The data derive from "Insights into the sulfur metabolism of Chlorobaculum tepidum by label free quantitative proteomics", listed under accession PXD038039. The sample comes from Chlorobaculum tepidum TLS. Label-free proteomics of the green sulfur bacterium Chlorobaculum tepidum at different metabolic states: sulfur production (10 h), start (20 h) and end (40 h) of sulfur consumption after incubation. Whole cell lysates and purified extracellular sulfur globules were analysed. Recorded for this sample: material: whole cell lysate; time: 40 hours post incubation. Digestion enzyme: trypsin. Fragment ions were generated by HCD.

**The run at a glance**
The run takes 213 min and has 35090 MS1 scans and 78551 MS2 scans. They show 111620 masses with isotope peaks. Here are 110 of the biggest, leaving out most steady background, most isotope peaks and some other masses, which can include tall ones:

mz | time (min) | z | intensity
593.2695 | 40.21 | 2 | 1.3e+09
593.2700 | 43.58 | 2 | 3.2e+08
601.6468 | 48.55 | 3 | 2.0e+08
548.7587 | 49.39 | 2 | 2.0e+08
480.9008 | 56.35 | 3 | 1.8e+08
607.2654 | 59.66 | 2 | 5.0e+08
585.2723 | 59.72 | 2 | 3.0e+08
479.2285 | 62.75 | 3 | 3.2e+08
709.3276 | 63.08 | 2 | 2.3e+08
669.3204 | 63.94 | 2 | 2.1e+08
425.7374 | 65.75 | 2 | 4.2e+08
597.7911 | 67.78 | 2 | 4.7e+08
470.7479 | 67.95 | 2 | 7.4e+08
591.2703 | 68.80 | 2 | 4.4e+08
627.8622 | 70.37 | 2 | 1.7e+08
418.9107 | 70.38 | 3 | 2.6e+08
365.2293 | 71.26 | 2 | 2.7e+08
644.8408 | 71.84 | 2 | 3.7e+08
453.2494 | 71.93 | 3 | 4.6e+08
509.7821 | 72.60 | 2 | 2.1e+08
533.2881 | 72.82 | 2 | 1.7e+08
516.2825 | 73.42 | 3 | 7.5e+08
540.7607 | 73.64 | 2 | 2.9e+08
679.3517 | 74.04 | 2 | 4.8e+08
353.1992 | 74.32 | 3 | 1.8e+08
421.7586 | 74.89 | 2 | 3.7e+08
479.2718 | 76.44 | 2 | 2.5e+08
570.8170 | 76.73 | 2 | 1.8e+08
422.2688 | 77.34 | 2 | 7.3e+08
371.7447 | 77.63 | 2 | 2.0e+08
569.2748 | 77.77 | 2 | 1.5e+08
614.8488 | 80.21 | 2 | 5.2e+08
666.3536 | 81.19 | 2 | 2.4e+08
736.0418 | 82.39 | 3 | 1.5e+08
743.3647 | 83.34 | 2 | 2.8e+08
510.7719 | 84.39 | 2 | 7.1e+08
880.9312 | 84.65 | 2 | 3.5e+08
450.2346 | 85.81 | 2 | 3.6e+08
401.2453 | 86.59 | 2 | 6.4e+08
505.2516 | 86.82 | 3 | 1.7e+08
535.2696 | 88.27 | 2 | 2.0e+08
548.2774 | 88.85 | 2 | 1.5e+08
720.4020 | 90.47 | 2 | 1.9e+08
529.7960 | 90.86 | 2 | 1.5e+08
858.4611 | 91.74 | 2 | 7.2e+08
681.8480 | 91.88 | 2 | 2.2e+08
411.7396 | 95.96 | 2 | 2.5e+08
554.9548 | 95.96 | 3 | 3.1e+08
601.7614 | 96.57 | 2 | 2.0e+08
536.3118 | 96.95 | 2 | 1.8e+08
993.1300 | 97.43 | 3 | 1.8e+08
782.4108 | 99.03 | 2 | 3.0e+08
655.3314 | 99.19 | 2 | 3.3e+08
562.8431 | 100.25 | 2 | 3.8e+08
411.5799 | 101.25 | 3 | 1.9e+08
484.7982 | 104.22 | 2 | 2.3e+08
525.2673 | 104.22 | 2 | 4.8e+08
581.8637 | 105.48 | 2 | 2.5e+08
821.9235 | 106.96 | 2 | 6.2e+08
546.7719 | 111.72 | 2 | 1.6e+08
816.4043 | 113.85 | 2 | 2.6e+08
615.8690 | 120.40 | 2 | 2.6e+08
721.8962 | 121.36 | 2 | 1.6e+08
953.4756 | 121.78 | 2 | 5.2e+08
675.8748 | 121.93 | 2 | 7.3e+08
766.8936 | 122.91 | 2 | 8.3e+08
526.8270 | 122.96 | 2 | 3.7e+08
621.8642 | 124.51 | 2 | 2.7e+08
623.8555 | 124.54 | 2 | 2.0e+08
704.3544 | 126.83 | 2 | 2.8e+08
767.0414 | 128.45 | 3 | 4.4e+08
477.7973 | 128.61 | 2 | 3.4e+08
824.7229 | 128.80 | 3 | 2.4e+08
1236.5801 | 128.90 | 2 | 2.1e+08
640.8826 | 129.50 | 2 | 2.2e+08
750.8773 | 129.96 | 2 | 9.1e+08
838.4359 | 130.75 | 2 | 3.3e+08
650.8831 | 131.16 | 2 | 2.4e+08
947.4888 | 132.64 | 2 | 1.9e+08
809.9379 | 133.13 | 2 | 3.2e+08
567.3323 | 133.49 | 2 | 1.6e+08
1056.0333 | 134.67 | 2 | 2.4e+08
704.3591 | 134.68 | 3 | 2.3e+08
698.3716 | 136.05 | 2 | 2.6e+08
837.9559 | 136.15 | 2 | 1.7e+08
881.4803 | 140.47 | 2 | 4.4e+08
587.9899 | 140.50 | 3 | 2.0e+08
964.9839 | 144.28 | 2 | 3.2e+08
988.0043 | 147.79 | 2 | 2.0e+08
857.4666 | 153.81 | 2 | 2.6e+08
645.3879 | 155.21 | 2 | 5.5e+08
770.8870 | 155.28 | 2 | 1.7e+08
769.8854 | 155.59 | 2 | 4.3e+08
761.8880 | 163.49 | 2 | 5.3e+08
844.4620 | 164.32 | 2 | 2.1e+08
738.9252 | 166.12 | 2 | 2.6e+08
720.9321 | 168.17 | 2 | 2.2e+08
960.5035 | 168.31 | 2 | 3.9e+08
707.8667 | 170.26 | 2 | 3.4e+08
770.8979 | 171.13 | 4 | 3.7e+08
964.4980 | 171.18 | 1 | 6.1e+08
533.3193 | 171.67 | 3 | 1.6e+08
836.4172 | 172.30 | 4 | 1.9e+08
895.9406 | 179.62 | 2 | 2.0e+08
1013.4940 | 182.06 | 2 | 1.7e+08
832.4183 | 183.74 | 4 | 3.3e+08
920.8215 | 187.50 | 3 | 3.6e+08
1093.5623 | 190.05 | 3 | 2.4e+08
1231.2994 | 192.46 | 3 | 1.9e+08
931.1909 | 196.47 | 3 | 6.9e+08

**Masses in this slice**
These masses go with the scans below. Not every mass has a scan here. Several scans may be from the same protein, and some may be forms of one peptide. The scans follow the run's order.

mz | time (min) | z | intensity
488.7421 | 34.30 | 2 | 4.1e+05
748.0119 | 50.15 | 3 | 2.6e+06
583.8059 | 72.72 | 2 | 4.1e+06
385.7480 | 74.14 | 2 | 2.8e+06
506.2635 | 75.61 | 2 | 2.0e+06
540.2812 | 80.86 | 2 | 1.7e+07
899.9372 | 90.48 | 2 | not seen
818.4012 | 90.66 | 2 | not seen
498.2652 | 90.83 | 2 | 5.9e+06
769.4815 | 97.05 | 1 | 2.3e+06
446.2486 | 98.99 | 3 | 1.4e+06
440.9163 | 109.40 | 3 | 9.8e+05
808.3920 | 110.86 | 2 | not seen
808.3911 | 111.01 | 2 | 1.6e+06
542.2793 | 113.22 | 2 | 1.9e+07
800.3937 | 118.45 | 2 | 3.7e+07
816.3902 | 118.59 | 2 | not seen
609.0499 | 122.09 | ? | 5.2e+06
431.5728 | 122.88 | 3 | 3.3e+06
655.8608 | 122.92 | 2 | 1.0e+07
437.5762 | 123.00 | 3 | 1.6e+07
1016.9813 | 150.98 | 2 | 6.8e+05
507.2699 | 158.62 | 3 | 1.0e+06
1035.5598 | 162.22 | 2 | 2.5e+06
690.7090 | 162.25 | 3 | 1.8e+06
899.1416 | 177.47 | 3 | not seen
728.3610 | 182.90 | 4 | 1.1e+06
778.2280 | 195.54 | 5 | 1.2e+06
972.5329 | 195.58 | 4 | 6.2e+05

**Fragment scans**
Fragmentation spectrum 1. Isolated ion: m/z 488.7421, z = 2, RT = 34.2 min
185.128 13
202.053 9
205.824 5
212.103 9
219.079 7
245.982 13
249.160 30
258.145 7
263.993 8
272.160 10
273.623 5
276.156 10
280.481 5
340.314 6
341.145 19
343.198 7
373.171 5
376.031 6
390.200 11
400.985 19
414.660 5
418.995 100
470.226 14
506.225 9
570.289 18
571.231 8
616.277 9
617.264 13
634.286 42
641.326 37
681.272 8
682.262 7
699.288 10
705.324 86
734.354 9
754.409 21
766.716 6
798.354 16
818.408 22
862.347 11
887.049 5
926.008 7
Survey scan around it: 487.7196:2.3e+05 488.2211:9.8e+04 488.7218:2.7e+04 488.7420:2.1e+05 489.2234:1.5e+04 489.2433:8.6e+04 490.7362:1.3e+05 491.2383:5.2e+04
Ranked matches:
  SAIAM[Oxidation]PNEK	0.99
Peak identities:
258.145 → y(2)-H2O
272.160 → b(3)
276.156 → y(2)
341.145 → internal PNE
343.198 → b(4)
373.171 → y(3)-NH3
390.200 → y(3)
470.226 → y(4)-NH3
570.289 → y(5)-CH4SO
616.277 → y(5)-H2O
617.264 → y(5)-NH3
634.286 → y(5)
641.326 → y(6)-CH4SO
705.324 → y(6)
754.409 → y(7)-CH4SO
818.408 → y(7)

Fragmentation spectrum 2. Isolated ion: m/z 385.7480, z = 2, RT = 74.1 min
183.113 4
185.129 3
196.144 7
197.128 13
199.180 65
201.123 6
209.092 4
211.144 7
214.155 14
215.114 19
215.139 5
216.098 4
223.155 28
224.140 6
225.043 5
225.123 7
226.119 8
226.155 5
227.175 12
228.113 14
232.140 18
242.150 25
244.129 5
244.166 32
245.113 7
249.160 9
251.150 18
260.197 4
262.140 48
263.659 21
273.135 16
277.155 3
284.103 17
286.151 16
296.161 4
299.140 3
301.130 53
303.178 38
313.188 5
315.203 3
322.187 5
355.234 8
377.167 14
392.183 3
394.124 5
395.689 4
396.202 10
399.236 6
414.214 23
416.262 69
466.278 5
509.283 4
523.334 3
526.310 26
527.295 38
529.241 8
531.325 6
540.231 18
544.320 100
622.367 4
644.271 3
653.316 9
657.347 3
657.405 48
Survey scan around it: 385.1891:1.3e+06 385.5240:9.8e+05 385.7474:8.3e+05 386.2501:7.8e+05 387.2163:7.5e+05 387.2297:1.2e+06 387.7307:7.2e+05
Ranked matches:
  ILQLAGR	0.99
Peak identities:
185.129 → internal LA
199.180 → a(2)
214.155 → internal LQ-CO
215.114 → y(2)-NH3
227.175 → b(2)
232.140 → y(2)
242.150 → internal LQ
286.151 → y(3)-NH3
303.178 → y(3)
313.188 → internal QLA
355.234 → b(3)
399.236 → y(4)-NH3
416.262 → y(4)
527.295 → y(5)-NH3
544.320 → y(5)
657.405 → y(6)

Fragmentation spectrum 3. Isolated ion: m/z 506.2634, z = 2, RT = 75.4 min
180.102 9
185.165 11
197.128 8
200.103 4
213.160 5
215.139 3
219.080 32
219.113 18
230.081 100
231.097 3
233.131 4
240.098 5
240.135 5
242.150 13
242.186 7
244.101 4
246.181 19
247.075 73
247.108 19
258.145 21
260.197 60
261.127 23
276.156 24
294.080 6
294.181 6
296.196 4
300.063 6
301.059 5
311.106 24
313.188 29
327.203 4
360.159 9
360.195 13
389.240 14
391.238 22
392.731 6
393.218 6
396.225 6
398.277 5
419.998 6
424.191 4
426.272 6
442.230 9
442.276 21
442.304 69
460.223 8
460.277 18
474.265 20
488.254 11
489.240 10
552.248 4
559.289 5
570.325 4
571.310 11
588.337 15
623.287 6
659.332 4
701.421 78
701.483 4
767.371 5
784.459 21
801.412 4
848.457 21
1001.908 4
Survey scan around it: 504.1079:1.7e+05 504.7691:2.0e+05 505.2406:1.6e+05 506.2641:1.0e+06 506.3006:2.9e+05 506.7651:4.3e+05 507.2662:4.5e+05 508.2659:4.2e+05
Ranked matches:
  YM[Oxidation]LQAIEK	0.99
Peak identities:
247.108 → b(2)-CH4SO
258.145 → y(2)-H2O
276.156 → y(2)
311.106 → b(2)
313.188 → internal LQA
360.195 → b(3)-CH4SO
389.240 → y(3)
424.191 → b(3)
426.272 → internal LQAI
442.230 → internal QAIE
460.223 → internal M[Oxidation]LQA
460.277 → y(4)
474.265 → p-CH4SO^2
488.254 → b(4)-CH4SO
552.248 → b(4)
559.289 → b(5)-CH4SO
570.325 → y(5)-H2O
571.310 → y(5)-NH3
588.337 → y(5)
623.287 → b(5)
701.421 → y(6)
784.459 → y(7)-CH4SO
801.412 → b(7)-CH4SO
848.457 → y(7)

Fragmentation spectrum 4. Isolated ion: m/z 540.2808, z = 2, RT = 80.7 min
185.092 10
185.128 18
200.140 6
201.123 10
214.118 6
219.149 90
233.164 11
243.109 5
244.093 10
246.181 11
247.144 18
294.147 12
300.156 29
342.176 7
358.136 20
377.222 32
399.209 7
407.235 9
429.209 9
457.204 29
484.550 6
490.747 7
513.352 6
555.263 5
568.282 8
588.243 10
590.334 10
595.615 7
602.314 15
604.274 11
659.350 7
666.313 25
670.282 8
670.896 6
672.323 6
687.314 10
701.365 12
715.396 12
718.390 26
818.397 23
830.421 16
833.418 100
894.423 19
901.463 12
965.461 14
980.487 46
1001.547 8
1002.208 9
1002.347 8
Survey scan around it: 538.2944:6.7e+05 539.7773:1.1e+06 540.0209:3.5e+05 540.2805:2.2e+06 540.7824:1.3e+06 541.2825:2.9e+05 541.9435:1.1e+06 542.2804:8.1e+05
Ranked matches:
  VFDQNVMVK	0.99
Peak identities:
214.118 → internal NV
219.149 → a(2)
243.109 → internal QN
244.093 → internal DQ
246.181 → y(2)
247.144 → b(2)
342.176 → internal QNV
358.136 → internal DQN
377.222 → y(3)
457.204 → internal DQNV
490.747 → y(8)^2
590.334 → y(5)
604.274 → b(5)
701.365 → y(6)-NH3
718.390 → y(6)
833.418 → y(7)
980.487 → y(8)

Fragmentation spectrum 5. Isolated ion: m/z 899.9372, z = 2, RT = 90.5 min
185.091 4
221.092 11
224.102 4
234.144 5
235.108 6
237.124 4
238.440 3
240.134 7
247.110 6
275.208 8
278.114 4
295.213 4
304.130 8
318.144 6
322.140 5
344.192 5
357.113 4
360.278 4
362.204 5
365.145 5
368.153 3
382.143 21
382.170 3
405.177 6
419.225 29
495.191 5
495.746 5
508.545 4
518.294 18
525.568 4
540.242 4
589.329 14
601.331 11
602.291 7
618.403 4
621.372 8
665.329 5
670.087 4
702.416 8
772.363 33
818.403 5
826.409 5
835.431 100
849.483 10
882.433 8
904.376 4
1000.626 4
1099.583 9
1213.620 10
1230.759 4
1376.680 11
Ranked matches:
  YGTTYNSYFINAEKK	0.98
Peak identities:
221.092 → b(2)
275.208 → y(2)
304.130 → b(3)-H2O
322.140 → b(3)
365.145 → internal YNS
405.177 → b(4)-H2O
589.329 → y(5)
702.416 → y(6)
818.403 → y(14)^2
849.483 → y(7)
1099.583 → y(9)
1213.620 → y(10)
1376.680 → y(11)

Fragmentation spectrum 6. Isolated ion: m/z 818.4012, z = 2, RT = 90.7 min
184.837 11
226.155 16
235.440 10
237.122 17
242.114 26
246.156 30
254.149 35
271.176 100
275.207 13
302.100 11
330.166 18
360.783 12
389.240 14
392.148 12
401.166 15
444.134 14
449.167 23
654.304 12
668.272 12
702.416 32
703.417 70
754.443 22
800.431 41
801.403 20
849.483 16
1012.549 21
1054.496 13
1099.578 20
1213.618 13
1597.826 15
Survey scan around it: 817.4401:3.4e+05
Relative to scan 5, the neutral mass is about 163.07 Da lighter. Recurring here: scan 5's y(2), y(6), y(7), y(9) and y(10).
Ranked matches:
  GTTYNSYFINAEKK	0.90
Peak identities:
242.114 → b(3)-H2O
275.207 → y(2)
702.416 → y(6)
849.483 → y(7)
1012.549 → y(8)
1099.578 → y(9)
1213.618 → y(10)

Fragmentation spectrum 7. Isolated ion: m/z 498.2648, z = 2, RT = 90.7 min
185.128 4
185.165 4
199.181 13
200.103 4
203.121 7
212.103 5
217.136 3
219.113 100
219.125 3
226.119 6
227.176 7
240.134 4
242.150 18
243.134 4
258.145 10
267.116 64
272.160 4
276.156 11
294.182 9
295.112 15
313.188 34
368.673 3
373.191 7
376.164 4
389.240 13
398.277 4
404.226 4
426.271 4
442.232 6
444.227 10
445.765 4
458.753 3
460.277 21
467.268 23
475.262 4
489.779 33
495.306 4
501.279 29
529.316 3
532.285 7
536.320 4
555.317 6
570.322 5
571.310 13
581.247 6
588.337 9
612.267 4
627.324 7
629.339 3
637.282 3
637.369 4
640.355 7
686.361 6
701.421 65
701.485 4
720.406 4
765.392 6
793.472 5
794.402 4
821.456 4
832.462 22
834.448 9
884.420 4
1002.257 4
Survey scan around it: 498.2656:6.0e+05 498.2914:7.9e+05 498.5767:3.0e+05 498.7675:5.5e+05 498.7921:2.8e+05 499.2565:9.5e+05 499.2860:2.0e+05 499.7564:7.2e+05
Against scan 3, the neutral mass is about 16.00 Da lighter. Shared peaks include that scan's y(2), y(3), y(4), y(5) and y(6). Shifted by that mass: that scan's b(2) to 295.112, y(7) to 832.462.
Ranked matches:
  YMLQAIEK	0.99
Peak identities:
258.145 → y(2)-H2O
267.116 → a(2)
276.156 → y(2)
295.112 → b(2)
313.188 → internal LQA
373.191 → internal MLQ
389.240 → y(3)
426.271 → internal LQAI
442.232 → internal QAIE
444.227 → internal MLQA
460.277 → y(4)
570.322 → y(5)-H2O
571.310 → y(5)-NH3
588.337 → y(5)
701.421 → y(6)
832.462 → y(7)

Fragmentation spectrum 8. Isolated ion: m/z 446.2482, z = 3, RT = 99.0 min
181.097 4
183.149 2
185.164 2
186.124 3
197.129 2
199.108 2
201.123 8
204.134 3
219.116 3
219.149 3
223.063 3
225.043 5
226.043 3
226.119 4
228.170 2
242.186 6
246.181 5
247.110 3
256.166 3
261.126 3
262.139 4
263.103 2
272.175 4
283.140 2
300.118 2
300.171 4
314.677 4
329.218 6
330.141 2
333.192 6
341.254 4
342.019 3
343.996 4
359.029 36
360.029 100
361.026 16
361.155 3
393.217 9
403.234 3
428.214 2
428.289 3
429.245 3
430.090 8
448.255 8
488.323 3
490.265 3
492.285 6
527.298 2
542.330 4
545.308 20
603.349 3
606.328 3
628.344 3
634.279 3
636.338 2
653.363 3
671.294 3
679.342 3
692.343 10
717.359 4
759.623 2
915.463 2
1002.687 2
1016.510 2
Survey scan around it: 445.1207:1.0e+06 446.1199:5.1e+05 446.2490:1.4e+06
Ranked matches:
  LKVFDQNVM[Oxidation]VK	0.90
Peak identities:
228.170 → y(2)-H2O
242.186 → b(2)
246.181 → y(2)
329.218 → y(3)-CH4SO
341.254 → b(3)
393.217 → y(3)
428.289 → y(4)-CH4SO
488.323 → b(4)
492.285 → y(4)
542.330 → y(5)-CH4SO
603.349 → b(5)
606.328 → y(5)
717.359 → y(6)-NH3

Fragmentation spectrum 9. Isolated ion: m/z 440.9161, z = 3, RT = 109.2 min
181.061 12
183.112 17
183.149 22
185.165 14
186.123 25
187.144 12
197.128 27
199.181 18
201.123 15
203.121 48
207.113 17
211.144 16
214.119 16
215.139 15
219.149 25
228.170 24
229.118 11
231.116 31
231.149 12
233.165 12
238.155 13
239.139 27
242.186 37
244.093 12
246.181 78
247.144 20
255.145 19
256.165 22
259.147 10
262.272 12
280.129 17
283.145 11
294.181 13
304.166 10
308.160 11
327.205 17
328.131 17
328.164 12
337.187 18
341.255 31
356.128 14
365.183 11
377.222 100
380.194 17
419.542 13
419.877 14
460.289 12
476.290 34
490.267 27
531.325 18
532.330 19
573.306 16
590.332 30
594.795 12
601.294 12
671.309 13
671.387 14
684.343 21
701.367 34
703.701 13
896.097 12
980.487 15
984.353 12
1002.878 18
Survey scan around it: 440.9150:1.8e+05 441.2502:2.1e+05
Relative to scan 8, the neutral mass is about 16.00 Da lighter. Shared peaks include that scan's b(2), b(3) and y(2). Shifted by that mass: scan 8's y(3) to 377.222, y(4) to 476.290, y(5) to 590.332.
Ranked matches:
  LKVFDQNVMVK	0.99
Peak identities:
228.170 → y(2)-H2O
242.186 → b(2)
246.181 → y(2)
341.255 → b(3)
377.222 → y(3)
476.290 → y(4)
490.267 → internal KVFD
573.306 → y(5)-NH3
590.332 → y(5)
701.367 → y(6)-NH3
980.487 → y(8)

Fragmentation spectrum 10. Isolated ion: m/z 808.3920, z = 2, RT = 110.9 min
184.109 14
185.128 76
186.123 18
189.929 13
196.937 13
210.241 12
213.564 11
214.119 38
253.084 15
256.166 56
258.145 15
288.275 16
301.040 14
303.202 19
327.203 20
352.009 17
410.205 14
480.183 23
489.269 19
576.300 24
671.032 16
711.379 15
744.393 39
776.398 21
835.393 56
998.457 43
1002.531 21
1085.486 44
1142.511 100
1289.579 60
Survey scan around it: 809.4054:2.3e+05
Ranked matches:
  LAAAFGSYGW[Oxidation]SGEGVK	0.75
  something unlisted	0.25
Peak identities:
185.128 → b(2)
214.119 → internal AAA
256.166 → b(3)
303.202 → y(3)
327.203 → b(4)
489.269 → y(5)
576.300 → y(6)
835.393 → y(8)
998.457 → y(9)
1085.486 → y(10)
1142.511 → y(11)
1289.579 → y(12)

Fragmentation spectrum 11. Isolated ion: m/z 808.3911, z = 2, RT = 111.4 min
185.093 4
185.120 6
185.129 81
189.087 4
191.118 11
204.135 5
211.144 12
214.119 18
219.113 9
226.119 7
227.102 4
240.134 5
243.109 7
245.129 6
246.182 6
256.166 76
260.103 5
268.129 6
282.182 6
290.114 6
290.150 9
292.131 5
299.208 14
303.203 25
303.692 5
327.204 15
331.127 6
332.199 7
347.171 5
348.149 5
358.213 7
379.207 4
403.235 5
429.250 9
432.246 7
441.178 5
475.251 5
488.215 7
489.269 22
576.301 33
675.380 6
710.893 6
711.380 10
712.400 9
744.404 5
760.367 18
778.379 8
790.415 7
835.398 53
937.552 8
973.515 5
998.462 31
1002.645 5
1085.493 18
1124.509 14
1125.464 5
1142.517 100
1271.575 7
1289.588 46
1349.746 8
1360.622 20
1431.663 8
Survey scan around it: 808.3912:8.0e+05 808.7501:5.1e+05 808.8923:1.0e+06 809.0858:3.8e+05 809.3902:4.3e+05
Ranked matches:
  LAAAFGSYGW[Oxidation]SGEGVK	0.90
Peak identities:
185.129 → b(2)
191.118 → internal AF-CO
214.119 → internal AAA
219.113 → internal AF
246.182 → y(2)
256.166 → b(3)
260.103 → internal GW[Oxidation]
290.114 → internal W[Oxidation]S
290.150 → internal AAF
292.131 → internal FGS
299.208 → a(4)
303.203 → y(3)
327.204 → b(4)
331.127 → internal SGEG
347.171 → internal AAFG
432.246 → y(4)
489.269 → y(5)
576.301 → y(6)
760.367 → y(7)-H2O
778.379 → y(7)
835.398 → y(8)
998.462 → y(9)
1085.493 → y(10)
1124.509 → y(11)-H2O
1142.517 → y(11)
1271.575 → y(12)-H2O
1289.588 → y(12)
1360.622 → y(13)
1431.663 → y(14)

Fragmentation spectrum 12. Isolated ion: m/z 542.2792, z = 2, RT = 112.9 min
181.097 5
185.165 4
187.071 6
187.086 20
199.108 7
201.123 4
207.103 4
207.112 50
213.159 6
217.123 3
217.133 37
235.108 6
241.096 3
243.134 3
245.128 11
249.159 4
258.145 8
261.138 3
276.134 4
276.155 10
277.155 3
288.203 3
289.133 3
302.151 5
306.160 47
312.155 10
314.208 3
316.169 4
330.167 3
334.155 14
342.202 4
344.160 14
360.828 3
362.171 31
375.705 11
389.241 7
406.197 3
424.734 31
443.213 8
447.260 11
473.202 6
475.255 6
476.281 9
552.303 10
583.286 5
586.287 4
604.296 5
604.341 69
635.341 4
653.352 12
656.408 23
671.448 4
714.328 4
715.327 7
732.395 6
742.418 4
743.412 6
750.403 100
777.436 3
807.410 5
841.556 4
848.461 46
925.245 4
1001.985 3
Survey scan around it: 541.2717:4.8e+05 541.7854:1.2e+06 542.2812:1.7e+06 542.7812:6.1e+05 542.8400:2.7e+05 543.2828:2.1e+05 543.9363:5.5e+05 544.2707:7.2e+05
Ranked matches:
  FWPTYIEK	0.99
Peak identities:
258.145 → y(2)-H2O
276.155 → y(2)
306.160 → a(2)
334.155 → b(2)
344.160 → internal PTY-H2O
362.171 → internal PTY
375.705 → y(6)^2
389.241 → y(3)
406.197 → internal YIE
475.255 → internal PTYI
552.303 → y(4)
604.296 → internal PTYIE
635.341 → y(5)-H2O
653.352 → y(5)
732.395 → y(6)-H2O
750.403 → y(6)

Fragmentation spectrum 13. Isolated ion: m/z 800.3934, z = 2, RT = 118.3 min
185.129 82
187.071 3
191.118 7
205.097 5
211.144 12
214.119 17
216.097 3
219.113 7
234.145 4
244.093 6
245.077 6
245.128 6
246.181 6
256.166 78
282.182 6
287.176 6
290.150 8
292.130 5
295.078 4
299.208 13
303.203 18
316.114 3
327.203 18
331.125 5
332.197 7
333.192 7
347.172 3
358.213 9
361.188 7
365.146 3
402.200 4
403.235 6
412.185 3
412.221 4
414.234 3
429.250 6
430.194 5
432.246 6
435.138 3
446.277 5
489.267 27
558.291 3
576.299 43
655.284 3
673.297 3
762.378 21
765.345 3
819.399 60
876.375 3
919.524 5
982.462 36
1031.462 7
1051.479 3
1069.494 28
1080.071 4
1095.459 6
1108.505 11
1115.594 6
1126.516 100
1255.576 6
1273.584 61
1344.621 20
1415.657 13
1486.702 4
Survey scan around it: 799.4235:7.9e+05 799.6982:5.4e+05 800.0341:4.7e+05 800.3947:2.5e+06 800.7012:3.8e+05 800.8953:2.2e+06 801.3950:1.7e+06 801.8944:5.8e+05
Compared with scan 11, the neutral mass is about 16.00 Da lighter. Shared peaks include scan 11's b(2), b(3), b(4), y(2), y(3), y(4), y(5) and y(6). Shifted by that mass: scan 11's y(7) to 762.378, y(8) to 819.399, y(9) to 982.462, y(10) to 1069.494, y(11) to 1126.516.
Ranked matches:
  LAAAFGSYGWSGEGVK	0.99
Peak identities:
185.129 → b(2)
187.071 → internal GE
191.118 → internal AF-CO
205.097 → internal FG
214.119 → internal AAA
219.113 → internal AF
244.093 → internal GEG
246.181 → y(2)
256.166 → b(3)
290.150 → internal AAF
292.130 → internal FGS
299.208 → a(4)
303.203 → y(3)
327.203 → b(4)
331.125 → internal SGEG
347.172 → internal AAFG
361.188 → internal AAAF
365.146 → internal GSYG
414.234 → y(4)-H2O
432.246 → y(4)
489.267 → y(5)
558.291 → y(6)-H2O
576.299 → y(6)
762.378 → y(7)
819.399 → y(8)
982.462 → y(9)
1051.479 → y(10)-H2O
1069.494 → y(10)
1108.505 → y(11)-H2O
1126.516 → y(11)
1255.576 → y(12)-H2O
1273.584 → y(12)
1344.621 → y(13)
1415.657 → y(14)
1486.702 → y(15)

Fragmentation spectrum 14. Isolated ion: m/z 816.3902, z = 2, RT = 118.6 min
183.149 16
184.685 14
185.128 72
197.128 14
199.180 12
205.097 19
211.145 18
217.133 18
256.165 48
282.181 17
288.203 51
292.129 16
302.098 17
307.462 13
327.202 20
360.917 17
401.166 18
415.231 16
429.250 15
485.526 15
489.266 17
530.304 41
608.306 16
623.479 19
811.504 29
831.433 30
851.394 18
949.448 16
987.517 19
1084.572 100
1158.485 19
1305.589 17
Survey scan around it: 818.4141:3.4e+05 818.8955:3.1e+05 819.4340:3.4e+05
Ranked matches:
  LAAAFGSYGW[Dioxidation]SGEGVK	0.35
  something unlisted	0.65
Peak identities:
185.128 → b(2)
256.165 → b(3)
292.129 → internal FGS
327.202 → b(4)
489.266 → y(5)
851.394 → y(8)

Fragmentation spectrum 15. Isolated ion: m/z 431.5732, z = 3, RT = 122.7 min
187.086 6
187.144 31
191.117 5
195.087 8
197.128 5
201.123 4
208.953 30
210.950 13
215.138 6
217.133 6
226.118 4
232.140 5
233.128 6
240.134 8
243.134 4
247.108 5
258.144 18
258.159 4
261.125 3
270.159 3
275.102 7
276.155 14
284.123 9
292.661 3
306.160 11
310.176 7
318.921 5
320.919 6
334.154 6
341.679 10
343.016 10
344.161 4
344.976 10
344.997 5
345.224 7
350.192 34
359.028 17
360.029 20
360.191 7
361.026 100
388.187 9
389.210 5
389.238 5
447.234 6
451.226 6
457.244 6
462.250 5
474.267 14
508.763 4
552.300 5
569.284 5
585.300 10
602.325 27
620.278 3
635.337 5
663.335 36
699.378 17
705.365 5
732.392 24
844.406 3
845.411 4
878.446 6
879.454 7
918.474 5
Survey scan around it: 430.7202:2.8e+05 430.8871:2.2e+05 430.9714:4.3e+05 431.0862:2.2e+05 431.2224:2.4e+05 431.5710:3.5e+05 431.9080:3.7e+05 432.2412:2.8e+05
Ranked matches:
  VKFWPT[Dehydrated]YIEK	0.40
  something unlisted	0.60
Peak identities:
258.144 → y(2)-H2O
276.155 → y(2)
389.238 → y(3)
451.226 → y(7)-NH3^2
552.300 → y(4)
635.337 → y(5)
732.392 → y(6)
918.474 → y(7)

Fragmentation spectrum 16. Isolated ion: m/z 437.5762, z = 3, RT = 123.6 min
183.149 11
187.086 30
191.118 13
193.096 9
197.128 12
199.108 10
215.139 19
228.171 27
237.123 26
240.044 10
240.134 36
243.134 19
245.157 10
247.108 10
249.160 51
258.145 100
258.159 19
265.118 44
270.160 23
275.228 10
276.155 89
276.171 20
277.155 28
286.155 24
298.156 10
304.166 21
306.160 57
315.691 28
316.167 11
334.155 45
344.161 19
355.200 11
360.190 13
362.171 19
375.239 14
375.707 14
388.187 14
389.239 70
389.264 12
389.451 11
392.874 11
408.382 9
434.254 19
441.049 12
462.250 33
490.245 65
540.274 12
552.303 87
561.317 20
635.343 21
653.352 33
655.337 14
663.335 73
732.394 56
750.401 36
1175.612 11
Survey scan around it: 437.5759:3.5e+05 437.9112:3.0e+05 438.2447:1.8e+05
Against scan 12, the neutral mass is about 227.16 Da heavier. The peaks in common include that scan's y(2), y(3), y(4), y(5), y(6) and y(6)^2. Shifted by that mass: that scan's b(2) to 561.317 (b(4) here).
Ranked matches:
  VKFWPTYIEK	0.99
Peak identities:
228.171 → b(2)
258.145 → y(2)-H2O
276.155 → y(2)
344.161 → internal PTY-H2O
362.171 → internal PTY
375.239 → b(3)
375.707 → y(6)^2
389.239 → y(3)
462.250 → internal KFW
552.303 → y(4)
561.317 → b(4)
635.343 → y(5)-H2O
653.352 → y(5)
732.394 → y(6)-H2O
750.401 → y(6)

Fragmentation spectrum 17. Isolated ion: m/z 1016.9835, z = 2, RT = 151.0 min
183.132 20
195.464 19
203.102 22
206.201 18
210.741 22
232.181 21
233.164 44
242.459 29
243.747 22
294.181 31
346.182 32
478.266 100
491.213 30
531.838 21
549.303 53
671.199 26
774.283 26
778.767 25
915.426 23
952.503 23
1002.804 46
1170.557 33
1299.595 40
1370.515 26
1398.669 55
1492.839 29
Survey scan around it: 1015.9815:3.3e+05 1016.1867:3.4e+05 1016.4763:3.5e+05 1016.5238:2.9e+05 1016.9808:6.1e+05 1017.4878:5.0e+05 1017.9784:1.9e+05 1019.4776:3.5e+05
Ranked matches:
  TEFSGIVETGFYGLADNGR	0.60
  something unlisted	0.40
Peak identities:
203.102 → a(2)
346.182 → y(3)
1170.557 → y(11)
1299.595 → y(12)
1398.669 → y(13)

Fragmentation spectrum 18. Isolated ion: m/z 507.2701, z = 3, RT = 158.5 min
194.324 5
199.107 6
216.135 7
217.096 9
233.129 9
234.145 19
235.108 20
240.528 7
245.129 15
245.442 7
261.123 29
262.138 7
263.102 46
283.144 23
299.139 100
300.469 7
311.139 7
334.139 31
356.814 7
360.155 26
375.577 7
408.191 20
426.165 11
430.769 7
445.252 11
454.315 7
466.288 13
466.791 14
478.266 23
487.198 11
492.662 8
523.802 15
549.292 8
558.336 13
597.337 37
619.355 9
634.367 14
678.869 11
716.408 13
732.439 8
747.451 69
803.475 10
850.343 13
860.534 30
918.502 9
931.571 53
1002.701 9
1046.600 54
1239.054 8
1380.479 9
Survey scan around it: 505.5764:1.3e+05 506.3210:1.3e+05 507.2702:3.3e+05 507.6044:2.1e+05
Ranked matches:
  YYFDAILRPFSK	0.99
Peak identities:
216.135 → y(2)-H2O
217.096 → internal FS-H2O
234.145 → y(2)
235.108 → internal FS
245.129 → internal PF
263.102 → internal FD
283.144 → internal YF-CO
299.139 → a(2)
311.139 → internal YF
334.139 → internal FDA
426.165 → internal YFD
430.769 → y(7)^2
454.315 → internal AILR
466.288 → y(8)^2
466.791 → y(8)^2 isotope
478.266 → y(4)
523.802 → y(9)^2
597.337 → y(10)^2
634.367 → y(5)
678.869 → y(11)^2
747.451 → y(6)
860.534 → y(7)
931.571 → y(8)
1046.600 → y(9)

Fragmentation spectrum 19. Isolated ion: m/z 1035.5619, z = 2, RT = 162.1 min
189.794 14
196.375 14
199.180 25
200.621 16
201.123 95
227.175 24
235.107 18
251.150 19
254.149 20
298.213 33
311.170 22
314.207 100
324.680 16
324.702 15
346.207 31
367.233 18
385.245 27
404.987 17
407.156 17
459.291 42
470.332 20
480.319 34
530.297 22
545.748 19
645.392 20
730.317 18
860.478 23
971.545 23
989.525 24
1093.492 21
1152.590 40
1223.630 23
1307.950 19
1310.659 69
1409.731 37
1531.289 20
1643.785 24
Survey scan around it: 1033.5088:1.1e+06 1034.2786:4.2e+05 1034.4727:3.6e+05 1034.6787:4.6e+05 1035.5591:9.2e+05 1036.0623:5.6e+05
Ranked matches:
  SILIAYVSAYENTSVLAQK	0.95
Peak identities:
199.180 → internal IL-CO
201.123 → b(2)
227.175 → internal IL
235.107 → internal AY
298.213 → internal LIA
314.207 → b(3)
346.207 → y(3)
407.156 → internal YEN
459.291 → y(4)
480.319 → b(5)-H2O
645.392 → y(6)
860.478 → y(8)
989.525 → y(9)
1152.590 → y(10)
1223.630 → y(11)
1310.659 → y(12)
1409.731 → y(13)

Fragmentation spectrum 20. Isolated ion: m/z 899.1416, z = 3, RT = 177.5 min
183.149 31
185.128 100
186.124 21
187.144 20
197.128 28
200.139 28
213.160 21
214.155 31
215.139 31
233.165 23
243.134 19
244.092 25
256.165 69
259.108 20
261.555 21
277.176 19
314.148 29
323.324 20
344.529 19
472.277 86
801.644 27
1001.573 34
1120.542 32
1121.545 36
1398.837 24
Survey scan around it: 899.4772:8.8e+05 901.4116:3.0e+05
Compared with scan 13, this peptide measures about 1095.63 Da heavier. Shared peaks include that scan's b(2) and b(3). Moved by the same mass: that scan's y(3) to 1398.837 (y(13) here).
Ranked matches:
  LAAAFGSYGWSGEGVKIIESNLANLK	0.60
  something unlisted	0.40
Peak identities:
185.128 → b(2)
244.092 → internal GEG
256.165 → b(3)
1001.573 → y(9)
1398.837 → y(13)

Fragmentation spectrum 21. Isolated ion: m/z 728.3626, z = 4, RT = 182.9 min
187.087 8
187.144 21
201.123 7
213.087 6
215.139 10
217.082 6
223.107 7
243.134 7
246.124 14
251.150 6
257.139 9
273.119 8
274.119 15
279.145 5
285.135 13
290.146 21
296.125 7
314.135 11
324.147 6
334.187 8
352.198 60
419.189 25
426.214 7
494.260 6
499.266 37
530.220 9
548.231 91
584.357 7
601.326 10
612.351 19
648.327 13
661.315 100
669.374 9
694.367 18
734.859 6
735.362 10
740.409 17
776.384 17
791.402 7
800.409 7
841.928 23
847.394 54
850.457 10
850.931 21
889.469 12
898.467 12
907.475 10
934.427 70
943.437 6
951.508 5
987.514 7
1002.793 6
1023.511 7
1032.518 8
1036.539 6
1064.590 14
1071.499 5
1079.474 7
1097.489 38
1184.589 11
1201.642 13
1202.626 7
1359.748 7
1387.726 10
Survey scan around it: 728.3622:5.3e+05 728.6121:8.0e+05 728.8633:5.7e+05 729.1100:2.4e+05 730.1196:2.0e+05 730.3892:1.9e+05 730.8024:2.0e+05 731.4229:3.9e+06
Ranked matches:
  TIHFIGAPNLHWPDTIYSWLEEDR	0.99
Peak identities:
187.144 → a(2)
213.087 → internal PD
215.139 → b(2)
217.082 → internal DT
243.134 → internal LE
246.124 → internal SW-CO
251.150 → internal IH
257.139 → internal HF-CO
273.119 → y(2)-NH3
274.119 → internal SW
285.135 → internal HF
290.146 → y(2)
296.125 → internal PDT-H2O
314.135 → internal PDT
324.147 → internal HW
334.187 → b(3)-H2O
352.198 → b(3)
419.189 → y(3)
499.266 → b(4)
530.220 → y(4)-H2O
548.231 → y(4)
584.357 → a(5)
601.326 → b(11)^2
612.351 → b(5)
648.327 → internal PNLHW
661.315 → y(5)
669.374 → b(6)
694.367 → b(12)^2
740.409 → b(7)
791.402 → b(14)-H2O^2
800.409 → b(14)^2
841.928 → b(15)-H2O^2
847.394 → y(6)
850.931 → b(15)^2
898.467 → b(16)-H2O^2
907.475 → b(16)^2
934.427 → y(7)
951.508 → b(9)
1023.511 → b(18)-H2O^2
1032.518 → b(18)^2
1064.590 → b(10)
1079.474 → y(8)-H2O
1097.489 → y(8)
1201.642 → b(11)
1387.726 → b(12)

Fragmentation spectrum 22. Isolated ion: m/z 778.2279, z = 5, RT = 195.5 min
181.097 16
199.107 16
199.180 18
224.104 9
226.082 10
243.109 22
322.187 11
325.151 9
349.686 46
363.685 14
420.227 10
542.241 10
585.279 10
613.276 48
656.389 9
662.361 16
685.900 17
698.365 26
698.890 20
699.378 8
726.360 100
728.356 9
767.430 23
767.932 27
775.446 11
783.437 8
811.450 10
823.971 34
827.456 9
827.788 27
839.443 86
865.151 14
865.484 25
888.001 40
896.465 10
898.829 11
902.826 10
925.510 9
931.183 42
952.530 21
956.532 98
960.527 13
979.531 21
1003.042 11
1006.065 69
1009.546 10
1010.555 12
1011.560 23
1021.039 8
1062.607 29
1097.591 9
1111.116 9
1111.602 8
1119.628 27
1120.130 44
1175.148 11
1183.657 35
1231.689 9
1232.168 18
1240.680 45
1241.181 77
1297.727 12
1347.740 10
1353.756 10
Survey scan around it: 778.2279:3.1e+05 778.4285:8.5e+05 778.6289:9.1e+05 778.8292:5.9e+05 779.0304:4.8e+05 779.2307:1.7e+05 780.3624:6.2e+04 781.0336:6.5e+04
Ranked matches:
  IAHSM[Oxidation]GIIIGSPTINQNIVHQIYGIFAVLNPLRDR	0.99
Peak identities:
181.097 → internal PT-H2O
199.107 → internal PT
243.109 → internal NQ
322.187 → b(3)
363.685 → b(7)^2
420.227 → b(8)^2
585.279 → a(6)
613.276 → b(6)
656.389 → y(5)
662.361 → b(7)-CH4SO
685.900 → y(12)^2
698.365 → a(7)
726.360 → b(7)
767.430 → y(13)^2
767.932 → y(13)^2 isotope
775.446 → b(8)-CH4SO
811.450 → a(8)
823.971 → y(14)^2
827.456 → y(21)^3
839.443 → b(8)
865.151 → y(22)^3
865.484 → y(22)^3 isotope
888.001 → y(15)^2
898.829 → y(23)^3
931.183 → y(24)^3
952.530 → b(9)
956.532 → y(16)^2
979.531 → b(19)-H2O^2
1006.065 → y(17)^2
1009.546 → b(10)
1010.555 → b(10) isotope
1062.607 → y(18)^2
1111.116 → y(19)-NH3^2
1119.628 → y(19)^2
1120.130 → y(19)^2 isotope
1175.148 → y(20)-NH3^2
1183.657 → y(20)^2
1232.168 → y(21)-NH3^2
1240.680 → y(21)^2
1241.181 → y(21)^2 isotope
1347.740 → y(23)^2
1353.756 → y(12)-NH3

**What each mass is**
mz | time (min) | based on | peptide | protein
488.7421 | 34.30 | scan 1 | SAIAM[Oxidation]PNEK | Rubredoxin:oxygen oxidoreductase, putative (Q8KA83)
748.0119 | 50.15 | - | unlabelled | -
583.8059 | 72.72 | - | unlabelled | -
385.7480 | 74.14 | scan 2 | ILQLAGR | Mannose-1-phosphate guanylyltransferase, putative (Q8KAU6)
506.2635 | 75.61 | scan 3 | YM[Oxidation]LQAIEK | Rubredoxin:oxygen oxidoreductase, putative (Q8KA83)
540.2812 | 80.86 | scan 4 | VFDQNVMVK | Rubredoxin:oxygen oxidoreductase, putative (Q8KA83)
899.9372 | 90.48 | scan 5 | YGTTYNSYFINAEKK | Rubredoxin:oxygen oxidoreductase, putative (Q8KA83)
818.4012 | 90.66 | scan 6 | GTTYNSYFINAEKK | Rubredoxin:oxygen oxidoreductase, putative (Q8KA83)
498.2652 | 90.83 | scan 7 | YMLQAIEK | Rubredoxin:oxygen oxidoreductase, putative (Q8KA83)
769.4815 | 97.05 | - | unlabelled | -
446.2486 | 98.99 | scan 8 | LKVFDQNVM[Oxidation]VK | Rubredoxin:oxygen oxidoreductase, putative (Q8KA83)
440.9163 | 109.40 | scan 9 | LKVFDQNVMVK | Rubredoxin:oxygen oxidoreductase, putative (Q8KA83)
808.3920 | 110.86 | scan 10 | LAAAFGSYGW[Oxidation]SGEGVK (uncertain) | Rubredoxin:oxygen oxidoreductase, putative (Q8KA83), if the peptide is right
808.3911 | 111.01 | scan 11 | LAAAFGSYGW[Oxidation]SGEGVK | Rubredoxin:oxygen oxidoreductase, putative (Q8KA83)
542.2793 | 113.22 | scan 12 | FWPTYIEK | Rubredoxin:oxygen oxidoreductase, putative (Q8KA83)
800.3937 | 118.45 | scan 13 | LAAAFGSYGWSGEGVK | Rubredoxin:oxygen oxidoreductase, putative (Q8KA83)
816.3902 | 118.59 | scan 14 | LAAAFGSYGW[Dioxidation]SGEGVK (only a guess) | Rubredoxin:oxygen oxidoreductase, putative (Q8KA83), if the peptide is right
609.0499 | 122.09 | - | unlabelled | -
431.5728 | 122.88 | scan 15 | VKFWPT[Dehydrated]YIEK (only a guess) | Rubredoxin:oxygen oxidoreductase, putative (Q8KA83), if the peptide is right
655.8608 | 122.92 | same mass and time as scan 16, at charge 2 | VKFWPTYIEK | Rubredoxin:oxygen oxidoreductase, putative (Q8KA83)
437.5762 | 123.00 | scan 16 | VKFWPTYIEK | Rubredoxin:oxygen oxidoreductase, putative (Q8KA83)
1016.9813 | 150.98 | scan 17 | TEFSGIVETGFYGLADNGR (uncertain) | Mannose-1-phosphate guanylyltransferase, putative (Q8KAU6), if the peptide is right
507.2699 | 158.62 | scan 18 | YYFDAILRPFSK | Rubredoxin:oxygen oxidoreductase, putative (Q8KA83)
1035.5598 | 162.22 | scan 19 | SILIAYVSAYENTSVLAQK | Rubredoxin:oxygen oxidoreductase, putative (Q8KA83)
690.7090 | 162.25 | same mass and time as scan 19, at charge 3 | SILIAYVSAYENTSVLAQK | Rubredoxin:oxygen oxidoreductase, putative (Q8KA83)
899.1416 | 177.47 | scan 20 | LAAAFGSYGWSGEGVKIIESNLANLK (uncertain) | Rubredoxin:oxygen oxidoreductase, putative (Q8KA83), if the peptide is right
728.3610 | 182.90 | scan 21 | TIHFIGAPNLHWPDTIYSWLEEDR | Rubredoxin:oxygen oxidoreductase, putative (Q8KA83)
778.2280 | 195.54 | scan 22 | IAHSM[Oxidation]GIIIGSPTINQNIVHQIYGIFAVLNPLRDR | Rubredoxin:oxygen oxidoreductase, putative (Q8KA83)
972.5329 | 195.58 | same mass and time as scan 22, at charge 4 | IAHSM[Oxidation]GIIIGSPTINQNIVHQIYGIFAVLNPLRDR | Rubredoxin:oxygen oxidoreductase, putative (Q8KA83)

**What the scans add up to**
- Scans 1, 3, 4, 5, 6, 7, 8, 9, 11, 12, 13, 16, 18, 19, 21 and 22: 13 peptides of Rubredoxin:oxygen oxidoreductase, putative (CT2285, Q8KA83). These scans cover residues 34-48, 56-65, 138-161, 192-211, 245-272, 302-336, 339-354 and 365-375 of its 408 residues. Scans 10, 14, 15 and 20 may belong here too.